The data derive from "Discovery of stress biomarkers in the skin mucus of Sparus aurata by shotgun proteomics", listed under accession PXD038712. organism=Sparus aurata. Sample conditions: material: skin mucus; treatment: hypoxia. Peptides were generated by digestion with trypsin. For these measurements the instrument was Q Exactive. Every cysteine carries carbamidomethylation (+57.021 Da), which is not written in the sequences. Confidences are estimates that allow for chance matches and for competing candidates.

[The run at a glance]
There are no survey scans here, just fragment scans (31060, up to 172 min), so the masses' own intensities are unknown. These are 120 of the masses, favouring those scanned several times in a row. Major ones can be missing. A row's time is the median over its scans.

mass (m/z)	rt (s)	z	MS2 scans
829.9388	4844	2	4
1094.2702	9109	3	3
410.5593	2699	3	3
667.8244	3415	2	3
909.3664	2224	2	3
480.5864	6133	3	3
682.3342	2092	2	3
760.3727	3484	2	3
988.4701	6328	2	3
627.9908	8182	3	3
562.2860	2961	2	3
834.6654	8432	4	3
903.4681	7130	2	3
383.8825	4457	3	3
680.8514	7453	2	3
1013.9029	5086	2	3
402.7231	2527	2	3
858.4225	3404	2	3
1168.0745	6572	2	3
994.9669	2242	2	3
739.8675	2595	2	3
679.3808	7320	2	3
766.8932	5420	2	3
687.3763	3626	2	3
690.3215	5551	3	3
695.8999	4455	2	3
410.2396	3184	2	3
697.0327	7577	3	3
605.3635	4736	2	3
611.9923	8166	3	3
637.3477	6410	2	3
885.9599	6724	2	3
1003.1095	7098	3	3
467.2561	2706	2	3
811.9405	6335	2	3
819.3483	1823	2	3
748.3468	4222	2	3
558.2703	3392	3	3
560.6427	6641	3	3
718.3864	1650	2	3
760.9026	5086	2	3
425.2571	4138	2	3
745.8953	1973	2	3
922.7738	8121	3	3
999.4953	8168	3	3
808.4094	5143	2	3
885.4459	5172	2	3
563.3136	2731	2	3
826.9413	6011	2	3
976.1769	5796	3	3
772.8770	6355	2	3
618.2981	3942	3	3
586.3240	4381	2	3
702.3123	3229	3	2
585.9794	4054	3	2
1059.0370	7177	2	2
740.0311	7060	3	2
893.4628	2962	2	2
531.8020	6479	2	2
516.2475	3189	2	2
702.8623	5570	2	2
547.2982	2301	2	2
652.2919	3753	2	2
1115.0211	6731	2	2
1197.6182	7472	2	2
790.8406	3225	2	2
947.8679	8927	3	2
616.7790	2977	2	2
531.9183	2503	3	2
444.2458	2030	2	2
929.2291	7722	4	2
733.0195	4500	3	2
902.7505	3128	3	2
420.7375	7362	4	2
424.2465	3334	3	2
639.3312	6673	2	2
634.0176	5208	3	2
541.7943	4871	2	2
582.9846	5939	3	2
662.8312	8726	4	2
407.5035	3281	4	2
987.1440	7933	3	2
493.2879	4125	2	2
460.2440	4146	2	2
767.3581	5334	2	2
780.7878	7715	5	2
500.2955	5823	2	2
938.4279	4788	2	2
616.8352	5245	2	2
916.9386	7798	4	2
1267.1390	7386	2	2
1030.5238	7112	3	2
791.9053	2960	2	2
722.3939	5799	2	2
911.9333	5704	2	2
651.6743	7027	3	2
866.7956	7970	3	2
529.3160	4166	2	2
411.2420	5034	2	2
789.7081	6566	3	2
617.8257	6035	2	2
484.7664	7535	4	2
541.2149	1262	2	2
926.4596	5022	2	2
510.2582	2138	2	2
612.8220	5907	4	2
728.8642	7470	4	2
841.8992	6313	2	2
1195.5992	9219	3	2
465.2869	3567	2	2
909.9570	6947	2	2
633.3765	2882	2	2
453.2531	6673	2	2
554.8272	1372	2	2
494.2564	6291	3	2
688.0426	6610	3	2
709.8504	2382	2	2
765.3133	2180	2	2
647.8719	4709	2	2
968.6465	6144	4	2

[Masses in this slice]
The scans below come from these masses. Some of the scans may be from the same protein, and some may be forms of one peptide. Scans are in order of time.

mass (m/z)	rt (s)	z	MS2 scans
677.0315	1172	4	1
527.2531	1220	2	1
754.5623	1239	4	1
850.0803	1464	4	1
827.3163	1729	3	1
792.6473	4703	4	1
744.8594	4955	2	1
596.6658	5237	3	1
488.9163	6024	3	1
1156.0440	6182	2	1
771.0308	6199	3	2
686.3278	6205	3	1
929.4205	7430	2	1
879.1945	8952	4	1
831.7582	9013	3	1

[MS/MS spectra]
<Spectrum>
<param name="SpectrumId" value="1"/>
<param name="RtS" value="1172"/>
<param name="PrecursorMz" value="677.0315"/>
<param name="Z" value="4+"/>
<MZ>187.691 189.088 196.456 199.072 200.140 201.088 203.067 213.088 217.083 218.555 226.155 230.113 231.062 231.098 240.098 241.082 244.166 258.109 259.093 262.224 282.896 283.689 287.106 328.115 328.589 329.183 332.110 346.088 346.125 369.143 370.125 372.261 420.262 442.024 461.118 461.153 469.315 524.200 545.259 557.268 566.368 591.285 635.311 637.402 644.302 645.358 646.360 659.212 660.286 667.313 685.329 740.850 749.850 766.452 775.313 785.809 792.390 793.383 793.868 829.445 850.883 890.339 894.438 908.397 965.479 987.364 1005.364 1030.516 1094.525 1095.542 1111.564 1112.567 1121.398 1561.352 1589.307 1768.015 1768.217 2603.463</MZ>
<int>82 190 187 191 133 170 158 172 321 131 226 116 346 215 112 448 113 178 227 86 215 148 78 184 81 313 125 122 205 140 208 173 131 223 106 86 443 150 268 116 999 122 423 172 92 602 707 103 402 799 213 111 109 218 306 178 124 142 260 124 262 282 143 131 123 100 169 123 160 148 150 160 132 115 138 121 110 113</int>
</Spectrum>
Match: KAESEDDDDDSEEESEEEAPPPKK (confidence 98%)
From: Nucleolin (ncl, A0A671Z3U5)
Labelled peaks: 372.261 [y3], 469.315 [y4], 566.368 [y5], 283.689 [y5^2+], 637.402 [y6], 766.452 [y7], 1111.564 [y10], 685.329 [y12^2+], 749.850 [y13^2+], 850.883 [y15^2+], 908.397 [y16^2+], 200.140 [b2], 329.183 [b3], 545.259 [b5], 660.286 [b6], 775.313 [b7], 890.339 [b8], 1005.364 [b9], 740.850 [y13-H2O^2+], 987.364 [b9-H2O], 328.115 [int ESE-H2O], 332.110 [int SED], 346.088 [int DDD], 346.125 [int ESE], 420.262 [int PPPK], 461.118 [int DDDD], 461.153 [int ESED], 1112.567 [y10 M+1]

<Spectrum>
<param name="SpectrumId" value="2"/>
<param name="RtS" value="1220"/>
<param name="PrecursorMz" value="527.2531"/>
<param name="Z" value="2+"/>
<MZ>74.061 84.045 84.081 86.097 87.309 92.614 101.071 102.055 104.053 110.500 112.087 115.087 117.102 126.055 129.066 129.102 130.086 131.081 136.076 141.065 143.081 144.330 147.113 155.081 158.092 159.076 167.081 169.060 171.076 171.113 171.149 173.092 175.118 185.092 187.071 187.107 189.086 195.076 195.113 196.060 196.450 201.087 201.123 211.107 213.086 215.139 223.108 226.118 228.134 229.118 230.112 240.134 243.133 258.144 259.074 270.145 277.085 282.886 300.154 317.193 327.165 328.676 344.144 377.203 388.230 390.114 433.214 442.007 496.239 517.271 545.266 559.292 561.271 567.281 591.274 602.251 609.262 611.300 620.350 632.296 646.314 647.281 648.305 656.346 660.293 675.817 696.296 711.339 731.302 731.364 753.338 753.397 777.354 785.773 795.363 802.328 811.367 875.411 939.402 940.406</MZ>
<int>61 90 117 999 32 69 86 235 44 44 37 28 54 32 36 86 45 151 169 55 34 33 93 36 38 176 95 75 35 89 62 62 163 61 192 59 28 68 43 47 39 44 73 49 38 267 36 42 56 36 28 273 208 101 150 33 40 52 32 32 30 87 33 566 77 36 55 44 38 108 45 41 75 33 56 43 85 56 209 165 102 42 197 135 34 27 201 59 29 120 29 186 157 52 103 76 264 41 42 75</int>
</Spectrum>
Match: LEYSQNSGR (confidence 99%)
From: Nucleolin (ncl, A0A671Z3U5)
Labelled peaks: 175.118 [y1], 433.214 [y4], 561.271 [y5], 648.305 [y6], 811.367 [y7], 940.406 [y8], 243.133 [b2], 158.092 [y1-NH3], 215.139 [a2], 84.045 [imm(E-H2O)], 86.097 [imm(L/I)], 101.071 [imm(Q)], 102.055 [imm(E)], 112.087 [imm(R-NH3)], 136.076 [imm(Y)]

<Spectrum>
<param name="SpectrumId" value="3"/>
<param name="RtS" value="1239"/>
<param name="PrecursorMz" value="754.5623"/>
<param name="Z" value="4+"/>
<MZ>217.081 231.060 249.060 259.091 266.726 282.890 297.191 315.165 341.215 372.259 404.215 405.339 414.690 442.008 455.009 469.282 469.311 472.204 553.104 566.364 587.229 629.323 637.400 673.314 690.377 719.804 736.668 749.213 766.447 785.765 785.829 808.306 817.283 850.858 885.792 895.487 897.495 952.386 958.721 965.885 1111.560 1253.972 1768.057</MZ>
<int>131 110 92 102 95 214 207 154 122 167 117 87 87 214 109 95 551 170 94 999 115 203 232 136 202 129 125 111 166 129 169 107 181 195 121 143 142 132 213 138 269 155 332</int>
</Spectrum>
Match: AAPAKAEESDDDDDDDDESEEEAPPPKK (confidence 90%)
From: Nucleolin (ncl, A0A671Z3U5)
Labelled peaks: 372.259 [y3], 469.311 [y4], 566.364 [y5], 637.400 [y6], 766.447 [y7], 895.487 [y8], 1111.560 [y10], 850.858 [y15^2+], 965.885 [y17^2+], 297.191 [int PAK]

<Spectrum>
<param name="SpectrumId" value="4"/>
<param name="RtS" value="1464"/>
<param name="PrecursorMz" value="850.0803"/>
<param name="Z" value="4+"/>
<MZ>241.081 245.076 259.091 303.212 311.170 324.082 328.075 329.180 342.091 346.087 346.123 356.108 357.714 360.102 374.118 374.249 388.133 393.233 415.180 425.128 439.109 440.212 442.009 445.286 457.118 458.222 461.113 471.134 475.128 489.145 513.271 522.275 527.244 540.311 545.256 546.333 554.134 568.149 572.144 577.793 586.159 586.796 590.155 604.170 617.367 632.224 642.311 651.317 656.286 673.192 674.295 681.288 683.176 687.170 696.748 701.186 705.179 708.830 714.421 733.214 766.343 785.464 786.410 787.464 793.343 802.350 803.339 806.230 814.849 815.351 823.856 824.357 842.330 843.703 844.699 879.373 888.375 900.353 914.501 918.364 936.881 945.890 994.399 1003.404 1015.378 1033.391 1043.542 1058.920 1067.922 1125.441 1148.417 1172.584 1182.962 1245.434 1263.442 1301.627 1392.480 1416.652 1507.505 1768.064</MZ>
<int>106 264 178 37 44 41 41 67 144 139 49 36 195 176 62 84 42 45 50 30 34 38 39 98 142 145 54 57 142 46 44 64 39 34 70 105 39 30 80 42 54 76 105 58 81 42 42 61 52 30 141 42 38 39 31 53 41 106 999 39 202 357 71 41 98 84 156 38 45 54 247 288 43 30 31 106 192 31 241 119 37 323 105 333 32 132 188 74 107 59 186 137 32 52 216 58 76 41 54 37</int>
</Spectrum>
Match: AKEESEEDDDDEDDEDDDEEEEAPATAAKR (confidence 99%)
From: Nucleolin (ncl, A0A671Z3U5)
Labelled peaks: 303.212 [y2], 374.249 [y3], 445.286 [y4], 546.333 [y5], 617.367 [y6], 714.421 [y7], 357.714 [y7^2+], 785.464 [y8], 393.233 [y8^2+], 914.501 [y9], 1043.542 [y10], 522.275 [y10^2+], 1172.584 [y11], 586.796 [y11^2+], 1301.627 [y12], 651.317 [y12^2+], 1416.652 [y13], 708.830 [y13^2+], 766.343 [y14^2+], 823.856 [y15^2+], 888.375 [y16^2+], 945.890 [y17^2+], 1003.404 [y18^2+], 1067.922 [y19^2+], 1125.441 [y20^2+], 329.180 [b3], 458.222 [b4], 545.256 [b5], 674.295 [b6], 803.339 [b7], 918.364 [b8], 1033.391 [b9], 1148.417 [b10], 1263.442 [b11], 632.224 [b11^2+], 1392.480 [b12], 696.748 [b12^2+], 1507.505 [b13], 513.271 [y10-H2O^2+], 577.793 [y11-H2O^2+], 642.311 [y12-H2O^2+], 814.849 [y15-H2O^2+], 879.373 [y16-H2O^2+], 936.881 [y17-H2O^2+], 994.399 [y18-H2O^2+], 1058.920 [y19-H2O^2+], 311.170 [b3-H2O], 440.212 [b4-H2O], 527.244 [b5-H2O], 656.286 [b6-H2O], 900.353 [b8-H2O], 1015.378 [b9-H2O], 1245.434 [b11-H2O], 241.081 [int EE-H2O], 245.076 [int ED], 259.091 [int EE], 342.091 [int EDD-H2O], 346.087 [int DDD], 346.123 [int EES], 356.108 [int EED-H2O], 360.102 [int EDD], 374.118 [int EED], 388.133 [int EEE], 461.113 [int DDDD], 475.128 [int EDDD], 489.145 [int EEDD], 540.311 [int PATAAK], 815.351 [y15-H2O^2+ M+1], 824.357 [y15^2+ M+1]

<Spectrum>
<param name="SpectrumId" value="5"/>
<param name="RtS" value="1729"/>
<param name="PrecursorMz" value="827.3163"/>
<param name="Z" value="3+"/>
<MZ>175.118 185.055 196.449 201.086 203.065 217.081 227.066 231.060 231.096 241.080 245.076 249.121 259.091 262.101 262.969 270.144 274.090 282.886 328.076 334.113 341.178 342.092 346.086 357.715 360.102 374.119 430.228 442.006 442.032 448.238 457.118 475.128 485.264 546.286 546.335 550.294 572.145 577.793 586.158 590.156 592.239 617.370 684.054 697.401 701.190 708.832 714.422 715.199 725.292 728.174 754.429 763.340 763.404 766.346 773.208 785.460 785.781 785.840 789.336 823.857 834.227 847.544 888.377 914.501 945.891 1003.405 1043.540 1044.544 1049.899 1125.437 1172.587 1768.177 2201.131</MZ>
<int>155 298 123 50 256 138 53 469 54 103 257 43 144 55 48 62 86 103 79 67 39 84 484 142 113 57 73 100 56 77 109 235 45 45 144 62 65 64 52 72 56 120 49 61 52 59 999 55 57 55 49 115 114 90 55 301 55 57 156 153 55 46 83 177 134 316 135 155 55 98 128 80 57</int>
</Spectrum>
Compared with scan 4, the neutral mass is about 917.37 Da lighter. The peaks in common include that scan's y11, y13^2+, y14^2+, y15^2+, y16^2+, y17^2+, y18^2+ and y20^2+. Moved by the same mass: scan 4's b10 to 231.060 (b2 here), b11 to 346.086 (b3 here).
Match: DDDEDDEDDDEEEEAPATAAKR (confidence 99%)
From: Nucleolin (ncl, A0A671Z3U5)
Labelled peaks: 175.118 [y1], 546.335 [y5], 617.370 [y6], 714.422 [y7], 357.715 [y7^2+], 785.460 [y8], 914.501 [y9], 1043.540 [y10], 1172.587 [y11], 708.832 [y13^2+], 766.346 [y14^2+], 823.857 [y15^2+], 888.377 [y16^2+], 945.891 [y17^2+], 1003.405 [y18^2+], 1125.437 [y20^2+], 231.060 [b2], 346.086 [b3], 475.128 [b4], 590.156 [b5], 834.227 [b7], 697.401 [y7-NH3], 577.793 [y11-H2O^2+], 328.076 [b3-H2O], 457.118 [b4-H2O], 572.145 [b5-H2O], 203.065 [a2], 201.086 [int EA], 217.081 [int DE-CO], 227.066 [int DE-H2O], 231.096 [int EE-CO], 241.080 [int EE-H2O], 245.076 [int DE], 259.091 [int EE], 270.144 [int PAT], 341.178 [int APAT], 342.092 [int DDE-H2O], 360.102 [int DDE], 374.119 [int DEE], 1044.544 [y10 M+1]

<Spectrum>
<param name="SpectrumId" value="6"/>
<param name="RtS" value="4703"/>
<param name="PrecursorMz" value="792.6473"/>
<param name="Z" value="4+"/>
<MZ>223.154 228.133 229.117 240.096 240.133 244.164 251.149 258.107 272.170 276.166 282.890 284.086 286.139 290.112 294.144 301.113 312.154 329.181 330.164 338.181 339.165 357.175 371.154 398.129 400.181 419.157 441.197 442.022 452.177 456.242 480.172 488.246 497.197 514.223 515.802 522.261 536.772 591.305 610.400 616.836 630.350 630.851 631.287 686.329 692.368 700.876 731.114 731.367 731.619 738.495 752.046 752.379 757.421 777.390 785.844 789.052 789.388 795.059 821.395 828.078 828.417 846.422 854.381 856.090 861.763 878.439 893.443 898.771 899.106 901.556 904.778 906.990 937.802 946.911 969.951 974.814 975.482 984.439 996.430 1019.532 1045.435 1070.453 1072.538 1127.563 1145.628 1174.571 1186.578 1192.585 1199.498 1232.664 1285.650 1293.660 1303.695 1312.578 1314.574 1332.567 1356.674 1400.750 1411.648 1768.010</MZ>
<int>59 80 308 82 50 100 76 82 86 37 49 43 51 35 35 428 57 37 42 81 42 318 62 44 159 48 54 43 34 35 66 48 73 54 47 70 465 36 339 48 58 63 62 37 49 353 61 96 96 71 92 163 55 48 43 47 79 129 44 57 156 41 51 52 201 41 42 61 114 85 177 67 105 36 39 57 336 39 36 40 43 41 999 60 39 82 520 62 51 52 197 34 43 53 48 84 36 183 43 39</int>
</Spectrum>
Match: VEQVETVEGCSHEVALPASDEYKPLKPR (confidence 99%)
From: Exosome RNA helicase MTR4 (MTREX, A0A671V4T6)
Labelled peaks: 272.170 [y2], 610.400 [y5], 738.495 [y6], 901.556 [y7], 515.802 [y8^2+], 1145.628 [y9], 1232.664 [y10], 616.836 [y10^2+], 1303.695 [y11], 1400.750 [y12], 700.876 [y12^2+], 757.421 [y13^2+], 906.990 [y16^2+], 1127.563 [y20^2+], 752.046 [y20^3+], 795.059 [y21^3+], 828.078 [y22^3+], 861.763 [y23^3+], 1356.674 [y24^2+], 904.778 [y24^3+], 937.802 [y25^3+], 229.117 [b2], 357.175 [b3], 456.242 [b4], 686.329 [b6], 692.368 [y12-NH3^2+], 339.165 [b3-H2O], 329.181 [a3], 286.139 [int VEG], 312.154 [int VET-H2O], 330.164 [int VET], 371.154 [int PASD], 752.379 [y20^3+ M+1], 828.417 [y22^3+ M+1]

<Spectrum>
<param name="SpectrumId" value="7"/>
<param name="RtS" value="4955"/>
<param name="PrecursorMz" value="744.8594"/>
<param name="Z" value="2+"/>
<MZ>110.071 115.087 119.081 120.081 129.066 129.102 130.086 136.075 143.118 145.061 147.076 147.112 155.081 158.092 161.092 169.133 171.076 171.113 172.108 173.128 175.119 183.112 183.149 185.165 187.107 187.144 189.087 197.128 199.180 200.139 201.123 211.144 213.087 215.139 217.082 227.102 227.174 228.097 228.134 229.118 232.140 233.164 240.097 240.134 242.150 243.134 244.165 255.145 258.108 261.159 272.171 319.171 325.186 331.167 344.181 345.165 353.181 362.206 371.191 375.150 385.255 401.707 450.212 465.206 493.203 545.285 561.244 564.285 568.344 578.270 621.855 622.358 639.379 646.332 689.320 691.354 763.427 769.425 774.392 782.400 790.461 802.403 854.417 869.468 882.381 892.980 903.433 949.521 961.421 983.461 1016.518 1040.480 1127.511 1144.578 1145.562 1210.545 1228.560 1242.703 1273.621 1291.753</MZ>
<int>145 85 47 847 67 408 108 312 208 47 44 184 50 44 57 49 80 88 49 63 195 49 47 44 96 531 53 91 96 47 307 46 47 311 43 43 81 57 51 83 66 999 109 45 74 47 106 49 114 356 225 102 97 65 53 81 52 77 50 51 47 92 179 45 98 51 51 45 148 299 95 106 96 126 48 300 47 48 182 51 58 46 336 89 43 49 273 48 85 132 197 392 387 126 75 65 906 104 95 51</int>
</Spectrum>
Match: FITSGEYIQMSGR (confidence 99%)
From: Exosome RNA helicase MTR4 (MTREX, A0A671V4T6)
Labelled peaks: 175.119 [y1], 232.140 [y2], 319.171 [y3], 450.212 [y4], 578.270 [y5], 691.354 [y6], 854.417 [y7], 983.461 [y8], 1040.480 [y9], 1127.511 [y10], 1228.560 [y11], 261.159 [b2], 362.206 [b3], 158.092 [y1-NH3], 561.244 [y5-NH3], 1210.545 [y11-H2O], 233.164 [a2], 145.061 [int SG], 161.092 [int TS-CO], 171.076 [int TS-H2O], 187.144 [int IT-CO], 189.087 [int TS], 197.128 [int IT-H2O], 215.139 [int IT], 242.150 [int IQ], 375.150 [int TSGE], 120.081 [imm(F)], 136.075 [imm(Y)]

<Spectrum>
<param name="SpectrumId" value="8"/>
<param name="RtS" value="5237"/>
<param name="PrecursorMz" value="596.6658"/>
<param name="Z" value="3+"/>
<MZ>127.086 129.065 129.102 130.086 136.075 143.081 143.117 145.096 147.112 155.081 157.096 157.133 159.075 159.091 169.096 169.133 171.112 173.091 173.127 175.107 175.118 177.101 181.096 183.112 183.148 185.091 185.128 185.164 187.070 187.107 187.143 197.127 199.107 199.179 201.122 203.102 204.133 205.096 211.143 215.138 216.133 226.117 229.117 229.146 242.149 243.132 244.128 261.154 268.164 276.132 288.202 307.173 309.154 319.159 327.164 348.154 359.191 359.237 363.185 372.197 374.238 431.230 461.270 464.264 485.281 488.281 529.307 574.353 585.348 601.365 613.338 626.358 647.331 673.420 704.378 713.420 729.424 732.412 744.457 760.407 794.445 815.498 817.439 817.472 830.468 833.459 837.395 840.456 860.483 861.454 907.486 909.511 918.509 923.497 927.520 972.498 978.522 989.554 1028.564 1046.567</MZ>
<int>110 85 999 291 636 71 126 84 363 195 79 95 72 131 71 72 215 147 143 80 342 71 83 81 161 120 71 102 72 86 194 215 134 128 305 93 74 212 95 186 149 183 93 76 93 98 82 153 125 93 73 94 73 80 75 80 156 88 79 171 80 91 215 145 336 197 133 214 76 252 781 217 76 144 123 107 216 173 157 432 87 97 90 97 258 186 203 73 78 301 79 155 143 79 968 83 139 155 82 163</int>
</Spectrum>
Match: RNTIQFTPTQIEAIR (confidence 99%)
From: RNA helicase aquarius (AQR, A0A671V0T6)
Labelled peaks: 175.118 [y1], 288.202 [y2], 359.237 [y3], 488.281 [y4], 601.365 [y5], 729.424 [y6], 830.468 [y7], 927.520 [y8], 464.264 [y8^2+], 1028.564 [y9], 372.197 [b3], 485.281 [b4], 613.338 [b5], 307.173 [b5^2+], 760.407 [b6], 861.454 [b7], 431.230 [b7^2+], 909.511 [y8-H2O], 585.348 [a5], 732.412 [a6], 833.459 [a7], 309.154 [int PTQ-H2O], 327.164 [int PTQ]

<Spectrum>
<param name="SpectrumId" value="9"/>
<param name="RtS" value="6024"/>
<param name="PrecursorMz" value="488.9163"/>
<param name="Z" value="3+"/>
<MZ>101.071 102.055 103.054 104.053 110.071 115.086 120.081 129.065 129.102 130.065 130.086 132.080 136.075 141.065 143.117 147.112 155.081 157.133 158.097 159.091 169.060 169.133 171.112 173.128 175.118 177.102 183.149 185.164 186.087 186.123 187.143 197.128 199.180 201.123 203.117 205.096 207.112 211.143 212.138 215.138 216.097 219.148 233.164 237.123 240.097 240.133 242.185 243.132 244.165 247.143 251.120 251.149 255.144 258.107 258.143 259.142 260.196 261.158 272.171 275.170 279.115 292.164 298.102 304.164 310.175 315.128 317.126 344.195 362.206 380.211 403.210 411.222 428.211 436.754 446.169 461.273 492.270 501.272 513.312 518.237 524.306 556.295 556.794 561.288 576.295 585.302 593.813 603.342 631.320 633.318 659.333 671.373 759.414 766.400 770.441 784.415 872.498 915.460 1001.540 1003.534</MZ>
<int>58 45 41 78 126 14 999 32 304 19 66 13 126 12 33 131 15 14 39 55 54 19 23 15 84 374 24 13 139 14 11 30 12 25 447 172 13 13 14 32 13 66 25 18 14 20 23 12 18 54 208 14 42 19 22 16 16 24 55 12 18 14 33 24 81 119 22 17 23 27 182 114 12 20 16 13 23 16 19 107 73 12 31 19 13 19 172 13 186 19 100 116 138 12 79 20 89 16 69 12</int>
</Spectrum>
Match: FMGQELKLDMPR (confidence 99%)
From: Nucleolin (ncl, A0A671Z3U5)
Labelled peaks: 175.118 [y1], 272.171 [y2], 403.210 [y3], 518.237 [y4], 631.320 [y5], 759.414 [y6], 380.211 [y6^2+], 872.498 [y7], 436.754 [y7^2+], 1001.540 [y8], 501.272 [y8^2+], 593.813 [y10^2+], 659.333 [y11^2+], 279.115 [b2], 255.144 [y2-NH3], 492.270 [y8-H2O^2+], 556.295 [y9-H2O^2+], 556.794 [y9-NH3^2+], 585.302 [y10-NH3^2+], 251.120 [a2], 186.087 [int GQ], 215.138 [int EL-CO], 240.097 [int QE-H2O], 242.185 [int LK], 243.132 [int EL], 258.107 [int QE], 315.128 [int GQE], 317.126 [int MGQ], 428.211 [int GQEL], 446.169 [int MGQE], 101.071 [imm(Q)], 102.055 [imm(E)], 104.053 [imm(M)], 120.081 [imm(F)]
Likely also present: GFVFITYK (2+, m/z 487.77): 147.112 [y1], 205.096 [b2], 304.164 [b3], 310.175 [y2], 411.222 [y3], 524.306 [y4], 671.373 [y5], 770.441 [y6]

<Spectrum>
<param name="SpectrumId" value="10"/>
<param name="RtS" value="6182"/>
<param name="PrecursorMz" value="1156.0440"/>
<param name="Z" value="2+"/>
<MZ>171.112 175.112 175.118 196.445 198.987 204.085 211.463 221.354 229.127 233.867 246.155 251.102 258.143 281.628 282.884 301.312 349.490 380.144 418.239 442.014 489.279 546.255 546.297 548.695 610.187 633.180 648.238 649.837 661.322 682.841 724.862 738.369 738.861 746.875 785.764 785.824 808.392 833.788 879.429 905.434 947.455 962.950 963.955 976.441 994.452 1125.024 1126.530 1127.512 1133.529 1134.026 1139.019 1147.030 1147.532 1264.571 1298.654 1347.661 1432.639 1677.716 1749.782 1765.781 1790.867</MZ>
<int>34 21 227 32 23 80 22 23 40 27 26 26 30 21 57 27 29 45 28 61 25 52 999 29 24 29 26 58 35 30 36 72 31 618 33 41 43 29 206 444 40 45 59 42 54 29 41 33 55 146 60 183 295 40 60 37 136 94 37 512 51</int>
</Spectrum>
Match: GLSEDTTDQTLRDAFDGATAAR (confidence 99%)
From: Nucleolin (ncl, A0A671Z3U5)
Labelled peaks: 175.118 [y1], 246.155 [y2], 418.239 [y4], 489.279 [y5], 546.297 [y6], 661.322 [y7], 808.392 [y8], 879.429 [y9], 994.452 [y10], 682.841 [y13^2+], 746.875 [y14^2+], 905.434 [y17^2+], 962.950 [y18^2+], 171.112 [b2], 258.143 [b3], 1432.639 [b13], 1765.781 [b16], 229.127 [y2-NH3], 976.441 [y10-H2O], 1133.529 [y11-NH3], 1347.661 [y13-NH3], 1147.030 [precursor-H2O^2+], 1147.532 [precursor-NH3^2+]

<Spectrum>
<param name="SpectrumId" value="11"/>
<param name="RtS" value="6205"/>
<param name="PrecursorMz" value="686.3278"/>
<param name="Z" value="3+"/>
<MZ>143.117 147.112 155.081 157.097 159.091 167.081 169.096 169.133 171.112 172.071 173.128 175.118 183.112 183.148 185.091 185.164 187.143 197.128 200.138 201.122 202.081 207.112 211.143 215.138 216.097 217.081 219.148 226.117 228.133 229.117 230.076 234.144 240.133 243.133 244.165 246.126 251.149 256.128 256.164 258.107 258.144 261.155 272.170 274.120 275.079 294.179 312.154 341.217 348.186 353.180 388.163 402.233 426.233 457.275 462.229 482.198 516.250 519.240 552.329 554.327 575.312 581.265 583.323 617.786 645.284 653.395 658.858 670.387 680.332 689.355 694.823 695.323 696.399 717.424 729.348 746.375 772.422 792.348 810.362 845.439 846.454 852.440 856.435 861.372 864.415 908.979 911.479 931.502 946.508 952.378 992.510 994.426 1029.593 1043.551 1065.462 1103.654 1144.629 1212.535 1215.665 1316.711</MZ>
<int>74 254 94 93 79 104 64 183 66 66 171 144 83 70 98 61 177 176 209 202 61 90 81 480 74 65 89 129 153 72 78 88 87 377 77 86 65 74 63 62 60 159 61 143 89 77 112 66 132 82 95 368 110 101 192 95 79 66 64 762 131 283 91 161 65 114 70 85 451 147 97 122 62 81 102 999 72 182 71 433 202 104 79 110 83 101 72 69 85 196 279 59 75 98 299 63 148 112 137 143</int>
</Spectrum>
Match: AKSEGDGFCLFVGNLNSNK (confidence 99%)
From: Nucleolin (ncl, A0A671Z3U5)
Labelled peaks: 147.112 [y1], 261.155 [y2], 348.186 [y3], 462.229 [y4], 575.312 [y5], 689.355 [y6], 746.375 [y7], 845.439 [y8], 992.510 [y9], 200.138 [b2], 645.284 [b7], 792.348 [b8], 952.378 [b9], 1065.462 [b10], 1212.535 [b11], 729.348 [y7-NH3], 183.112 [b2-NH3], 388.163 [b8-NH3^2+], 230.076 [int GDG]
Likely also present: SGHEAVVPSVCFMVPPVNK (3+, m/z 685.34): 457.275 [y4], 482.198 [b5], 554.327 [y5], 581.265 [b6], 653.395 [y6], 680.332 [b7], 864.415 [b9], 931.502 [y8]

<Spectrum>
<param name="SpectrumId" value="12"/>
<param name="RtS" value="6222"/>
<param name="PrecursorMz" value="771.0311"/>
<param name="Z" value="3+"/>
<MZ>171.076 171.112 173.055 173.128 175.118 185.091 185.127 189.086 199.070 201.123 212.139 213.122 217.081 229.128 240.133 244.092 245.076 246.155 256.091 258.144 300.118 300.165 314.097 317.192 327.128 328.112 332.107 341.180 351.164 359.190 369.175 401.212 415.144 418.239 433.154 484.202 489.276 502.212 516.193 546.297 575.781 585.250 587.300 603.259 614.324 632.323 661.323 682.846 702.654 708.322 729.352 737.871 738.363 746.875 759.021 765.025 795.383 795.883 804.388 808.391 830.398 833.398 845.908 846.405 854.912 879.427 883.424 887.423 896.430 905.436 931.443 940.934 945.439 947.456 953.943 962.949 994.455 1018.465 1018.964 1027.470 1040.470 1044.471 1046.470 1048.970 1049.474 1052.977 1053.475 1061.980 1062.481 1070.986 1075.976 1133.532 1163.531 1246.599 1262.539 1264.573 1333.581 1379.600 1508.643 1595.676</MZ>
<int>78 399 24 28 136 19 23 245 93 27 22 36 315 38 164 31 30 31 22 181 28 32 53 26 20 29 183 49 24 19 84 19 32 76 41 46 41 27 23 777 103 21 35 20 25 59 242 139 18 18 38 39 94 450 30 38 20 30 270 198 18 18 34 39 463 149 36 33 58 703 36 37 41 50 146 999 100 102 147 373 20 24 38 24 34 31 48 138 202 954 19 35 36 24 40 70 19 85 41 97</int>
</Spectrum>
Same neutral mass as scan 10, at another charge. Recurring here: scan 10's y7, y8, y9, y10, y13^2+, y14^2+, y17^2+ and y18^2+.
Match: GLSEDTTDQTLRDAFDGATAAR (confidence 99%)
From: Nucleolin (ncl, A0A671Z3U5)
Labelled peaks: 175.118 [y1], 246.155 [y2], 317.192 [y3], 418.239 [y4], 489.276 [y5], 546.297 [y6], 661.323 [y7], 808.391 [y8], 879.427 [y9], 994.455 [y10], 575.781 [y11^2+], 632.323 [y12^2+], 682.846 [y13^2+], 746.875 [y14^2+], 804.388 [y15^2+], 854.912 [y16^2+], 905.436 [y17^2+], 962.949 [y18^2+], 1027.470 [y19^2+], 1070.986 [y20^2+], 171.112 [b2], 258.144 [b3], 502.212 [b5], 603.259 [b6], 229.128 [y2-NH3], 300.165 [y3-NH3], 401.212 [y4-NH3], 1133.532 [y11-NH3], 737.871 [y14-H2O^2+], 738.363 [y14-NH3^2+], 795.383 [y15-H2O^2+], 795.883 [y15-NH3^2+], 845.908 [y16-H2O^2+], 846.405 [y16-NH3^2+], 896.430 [y17-H2O^2+], 953.943 [y18-H2O^2+], 1018.465 [y19-H2O^2+], 1018.964 [y19-NH3^2+], 1061.980 [y20-H2O^2+], 1062.481 [y20-NH3^2+], 240.133 [b3-H2O], 369.175 [b4-H2O], 484.202 [b5-H2O], 585.250 [b6-H2O], 765.025 [precursor-H2O^3+], 173.055 [int DG], 173.128 [int LS-CO], 189.086 [int SE-CO], 199.070 [int SE-H2O], 201.123 [int LS], 217.081 [int SE], 244.092 [int DQ], 245.076 [int ED], 314.097 [int SED-H2O], 332.107 [int SED], 433.154 [int SEDT]

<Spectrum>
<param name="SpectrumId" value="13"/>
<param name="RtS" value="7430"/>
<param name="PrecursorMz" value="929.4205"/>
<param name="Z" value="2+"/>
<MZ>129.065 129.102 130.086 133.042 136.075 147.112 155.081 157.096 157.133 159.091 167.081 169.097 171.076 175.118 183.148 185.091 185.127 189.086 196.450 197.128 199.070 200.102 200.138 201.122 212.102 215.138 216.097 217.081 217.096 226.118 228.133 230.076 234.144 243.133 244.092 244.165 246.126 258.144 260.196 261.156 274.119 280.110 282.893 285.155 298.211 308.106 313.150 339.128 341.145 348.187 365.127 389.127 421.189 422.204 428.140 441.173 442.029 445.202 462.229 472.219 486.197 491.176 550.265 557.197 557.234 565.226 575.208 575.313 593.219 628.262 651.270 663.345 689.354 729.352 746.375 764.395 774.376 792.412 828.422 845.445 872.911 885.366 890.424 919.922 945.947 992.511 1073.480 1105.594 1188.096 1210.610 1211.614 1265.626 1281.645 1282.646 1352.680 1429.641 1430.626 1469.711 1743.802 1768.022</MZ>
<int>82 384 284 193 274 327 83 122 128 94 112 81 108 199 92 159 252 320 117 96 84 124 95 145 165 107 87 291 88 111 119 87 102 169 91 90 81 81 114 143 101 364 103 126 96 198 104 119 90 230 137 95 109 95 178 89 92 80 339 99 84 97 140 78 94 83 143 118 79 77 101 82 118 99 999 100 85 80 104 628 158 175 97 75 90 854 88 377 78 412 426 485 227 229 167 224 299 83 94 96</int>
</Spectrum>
Against scan 11, this peptide measures about 199.14 Da lighter. The peaks in common include scan 11's y2, y3, y4, y5, y6, y7, y8 and y9. Moved by the same mass: that scan's b8 to 593.219 (b6 here).
Match: SEGDGFCLFVGNLNSNK (confidence 90%)
From: Nucleolin (ncl, A0A671Z3U5)
Labelled peaks: 147.112 [y1], 261.156 [y2], 348.187 [y3], 462.229 [y4], 575.313 [y5], 689.354 [y6], 746.375 [y7], 845.445 [y8], 992.511 [y9], 1105.594 [y10], 1265.626 [y11], 1469.711 [y13], 217.081 [b2], 389.127 [b4], 593.219 [b6], 129.102 [y1-H2O], 130.086 [y1-NH3], 445.202 [y4-NH3], 729.352 [y7-NH3], 828.422 [y8-NH3], 199.070 [b2-H2O], 428.140 [b5-H2O], 575.208 [b6-H2O], 189.086 [a2], 565.226 [a6], 230.076 [int GDG], 285.155 [int GNL], 365.127 [int GFC], 421.189 [int FCL], 133.042 [imm(C(cam))]
Likely also present: DGPSFAAPYSVTLQGMSK (2+, m/z 928.45): 234.144 [y2], 422.204 [y4], 550.265 [y5], 663.345 [y6], 764.395 [y7], 1210.610 [y11], 1281.645 [y12], 1352.680 [y13]

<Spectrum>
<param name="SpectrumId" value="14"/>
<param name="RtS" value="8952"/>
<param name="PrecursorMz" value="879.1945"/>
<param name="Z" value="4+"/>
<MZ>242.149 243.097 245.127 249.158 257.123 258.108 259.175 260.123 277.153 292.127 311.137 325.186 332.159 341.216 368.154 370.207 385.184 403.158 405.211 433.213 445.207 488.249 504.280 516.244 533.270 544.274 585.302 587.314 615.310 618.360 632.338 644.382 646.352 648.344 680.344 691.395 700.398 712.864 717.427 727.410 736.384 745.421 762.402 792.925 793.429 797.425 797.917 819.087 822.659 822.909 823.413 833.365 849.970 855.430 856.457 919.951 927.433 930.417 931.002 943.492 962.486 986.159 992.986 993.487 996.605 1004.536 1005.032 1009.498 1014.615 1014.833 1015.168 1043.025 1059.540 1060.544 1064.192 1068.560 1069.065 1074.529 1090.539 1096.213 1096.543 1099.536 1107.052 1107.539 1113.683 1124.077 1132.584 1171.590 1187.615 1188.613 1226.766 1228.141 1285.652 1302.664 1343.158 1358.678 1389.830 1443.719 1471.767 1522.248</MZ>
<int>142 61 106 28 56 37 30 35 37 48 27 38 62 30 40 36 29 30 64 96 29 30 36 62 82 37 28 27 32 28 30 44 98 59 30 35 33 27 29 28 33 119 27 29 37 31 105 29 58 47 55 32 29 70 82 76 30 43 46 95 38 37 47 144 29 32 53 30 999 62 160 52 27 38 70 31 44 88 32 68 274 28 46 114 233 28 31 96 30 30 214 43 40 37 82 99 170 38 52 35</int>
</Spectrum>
Match: NLPFSATVDDLKEVFEDAVEVRLPPGQNGSNR (confidence 60%)
From: Nucleolin (ncl, A0A671Z3U5), if the peptide is right
Labelled peaks: 433.213 [y4], 797.425 [y15^2+], 992.986 [y18^2+], 1107.052 [y20^2+], 1014.833 [y28^3+], 1096.213 [y30^3+], 325.186 [b3], 1285.652 [b23-H2O^2+], 1015.168 [y28^3+ M+1]

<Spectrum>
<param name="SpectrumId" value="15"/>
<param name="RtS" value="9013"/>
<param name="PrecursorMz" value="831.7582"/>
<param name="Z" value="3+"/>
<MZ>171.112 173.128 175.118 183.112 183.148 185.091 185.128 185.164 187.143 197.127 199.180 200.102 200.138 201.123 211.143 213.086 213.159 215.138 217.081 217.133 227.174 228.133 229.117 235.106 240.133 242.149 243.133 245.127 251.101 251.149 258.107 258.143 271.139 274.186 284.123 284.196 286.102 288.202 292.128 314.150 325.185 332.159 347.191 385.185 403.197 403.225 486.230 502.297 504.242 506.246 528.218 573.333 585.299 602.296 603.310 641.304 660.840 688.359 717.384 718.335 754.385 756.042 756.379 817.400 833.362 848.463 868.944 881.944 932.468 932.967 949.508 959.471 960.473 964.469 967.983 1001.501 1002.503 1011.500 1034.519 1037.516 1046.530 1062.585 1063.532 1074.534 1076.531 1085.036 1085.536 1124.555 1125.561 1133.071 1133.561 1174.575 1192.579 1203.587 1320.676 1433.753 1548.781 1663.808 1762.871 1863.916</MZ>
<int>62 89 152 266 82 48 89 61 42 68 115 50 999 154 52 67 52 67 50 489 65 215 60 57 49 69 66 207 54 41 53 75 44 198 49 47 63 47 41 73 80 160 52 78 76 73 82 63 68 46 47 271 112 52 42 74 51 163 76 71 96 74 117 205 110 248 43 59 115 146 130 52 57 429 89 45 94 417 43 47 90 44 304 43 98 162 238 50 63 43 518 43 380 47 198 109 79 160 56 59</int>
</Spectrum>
Match: NLPFSATVDDLKEVFEDAVEVR (confidence 99%)
From: Nucleolin (ncl, A0A671Z3U5)
Labelled peaks: 175.118 [y1], 274.186 [y2], 403.225 [y3], 502.297 [y4], 573.333 [y5], 688.359 [y6], 817.400 [y7], 964.469 [y8], 1063.532 [y9], 1192.579 [y10], 1320.676 [y11], 660.840 [y11^2+], 1433.753 [y12], 717.384 [y12^2+], 1548.781 [y13], 1663.808 [y14], 1762.871 [y15], 881.944 [y15^2+], 1863.916 [y16], 932.468 [y16^2+], 967.983 [y17^2+], 1011.500 [y18^2+], 1085.036 [y19^2+], 1133.561 [y20^2+], 756.042 [y20^3+], 228.133 [b2], 325.185 [b3], 1174.575 [y10-H2O], 959.471 [y17-NH3^2+], 1002.503 [y18-H2O^2+], 1124.555 [y20-H2O^2+], 200.138 [a2], 171.112 [int AV], 173.128 [int TV-CO], 183.112 [int TV-H2O], 183.148 [int LP-CO], 201.123 [int TV], 211.143 [int LP], 217.133 [int PF-CO], 229.117 [int DL], 235.106 [int FS], 240.133 [int KE-H2O], 245.127 [int PF], 258.143 [int KE], 314.150 [int PFS-H2O], 332.159 [int PFS], 403.197 [int PFSA], 504.242 [int PFSAT], 603.310 [int PFSATV], 756.379 [y20^3+ M+1], 932.967 [y16^2+ M+1], 1085.536 [y19^2+ M+1]

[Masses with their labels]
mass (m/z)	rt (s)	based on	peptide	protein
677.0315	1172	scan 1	KAESEDDDDDSEEESEEEAPPPKK	ncl
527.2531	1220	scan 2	LEYSQNSGR	ncl
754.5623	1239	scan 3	AAPAKAEESDDDDDDDDESEEEAPPPKK	ncl
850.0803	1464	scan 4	AKEESEEDDDDEDDEDDDEEEEAPATAAKR	ncl
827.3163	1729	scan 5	DDDEDDEDDDEEEEAPATAAKR	ncl
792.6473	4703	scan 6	VEQVETVEGCSHEVALPASDEYKPLKPR	MTREX
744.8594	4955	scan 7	FITSGEYIQMSGR	MTREX
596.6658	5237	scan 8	RNTIQFTPTQIEAIR	AQR
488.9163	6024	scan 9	FMGQELKLDMPR	ncl
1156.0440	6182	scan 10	GLSEDTTDQTLRDAFDGATAAR	ncl
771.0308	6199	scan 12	GLSEDTTDQTLRDAFDGATAAR	ncl
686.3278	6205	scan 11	AKSEGDGFCLFVGNLNSNK	ncl
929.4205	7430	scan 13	SEGDGFCLFVGNLNSNK	ncl
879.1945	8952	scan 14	NLPFSATVDDLKEVFEDAVEVRLPPGQNGSNR (uncertain)	ncl, if the peptide is right
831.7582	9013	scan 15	NLPFSATVDDLKEVFEDAVEVR	ncl

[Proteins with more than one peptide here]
- Scans 1, 2, 3, 4, 5, 9, 10, 11, 12, 13 and 15: 10 peptides of Nucleolin (ncl, A0A671Z3U5). These scans cover residues 66-89, 101-128, 218-247, 261-279, 332-343, 364-385, 516-524 and 541-562 of its 694 residues. Scan 14 may belong here too.
- Scans 6 and 7: 2 peptides of Exosome RNA helicase MTR4 (MTREX, A0A671V4T6). These scans cover residues 91-118 and 506-518 of its 1036 residues.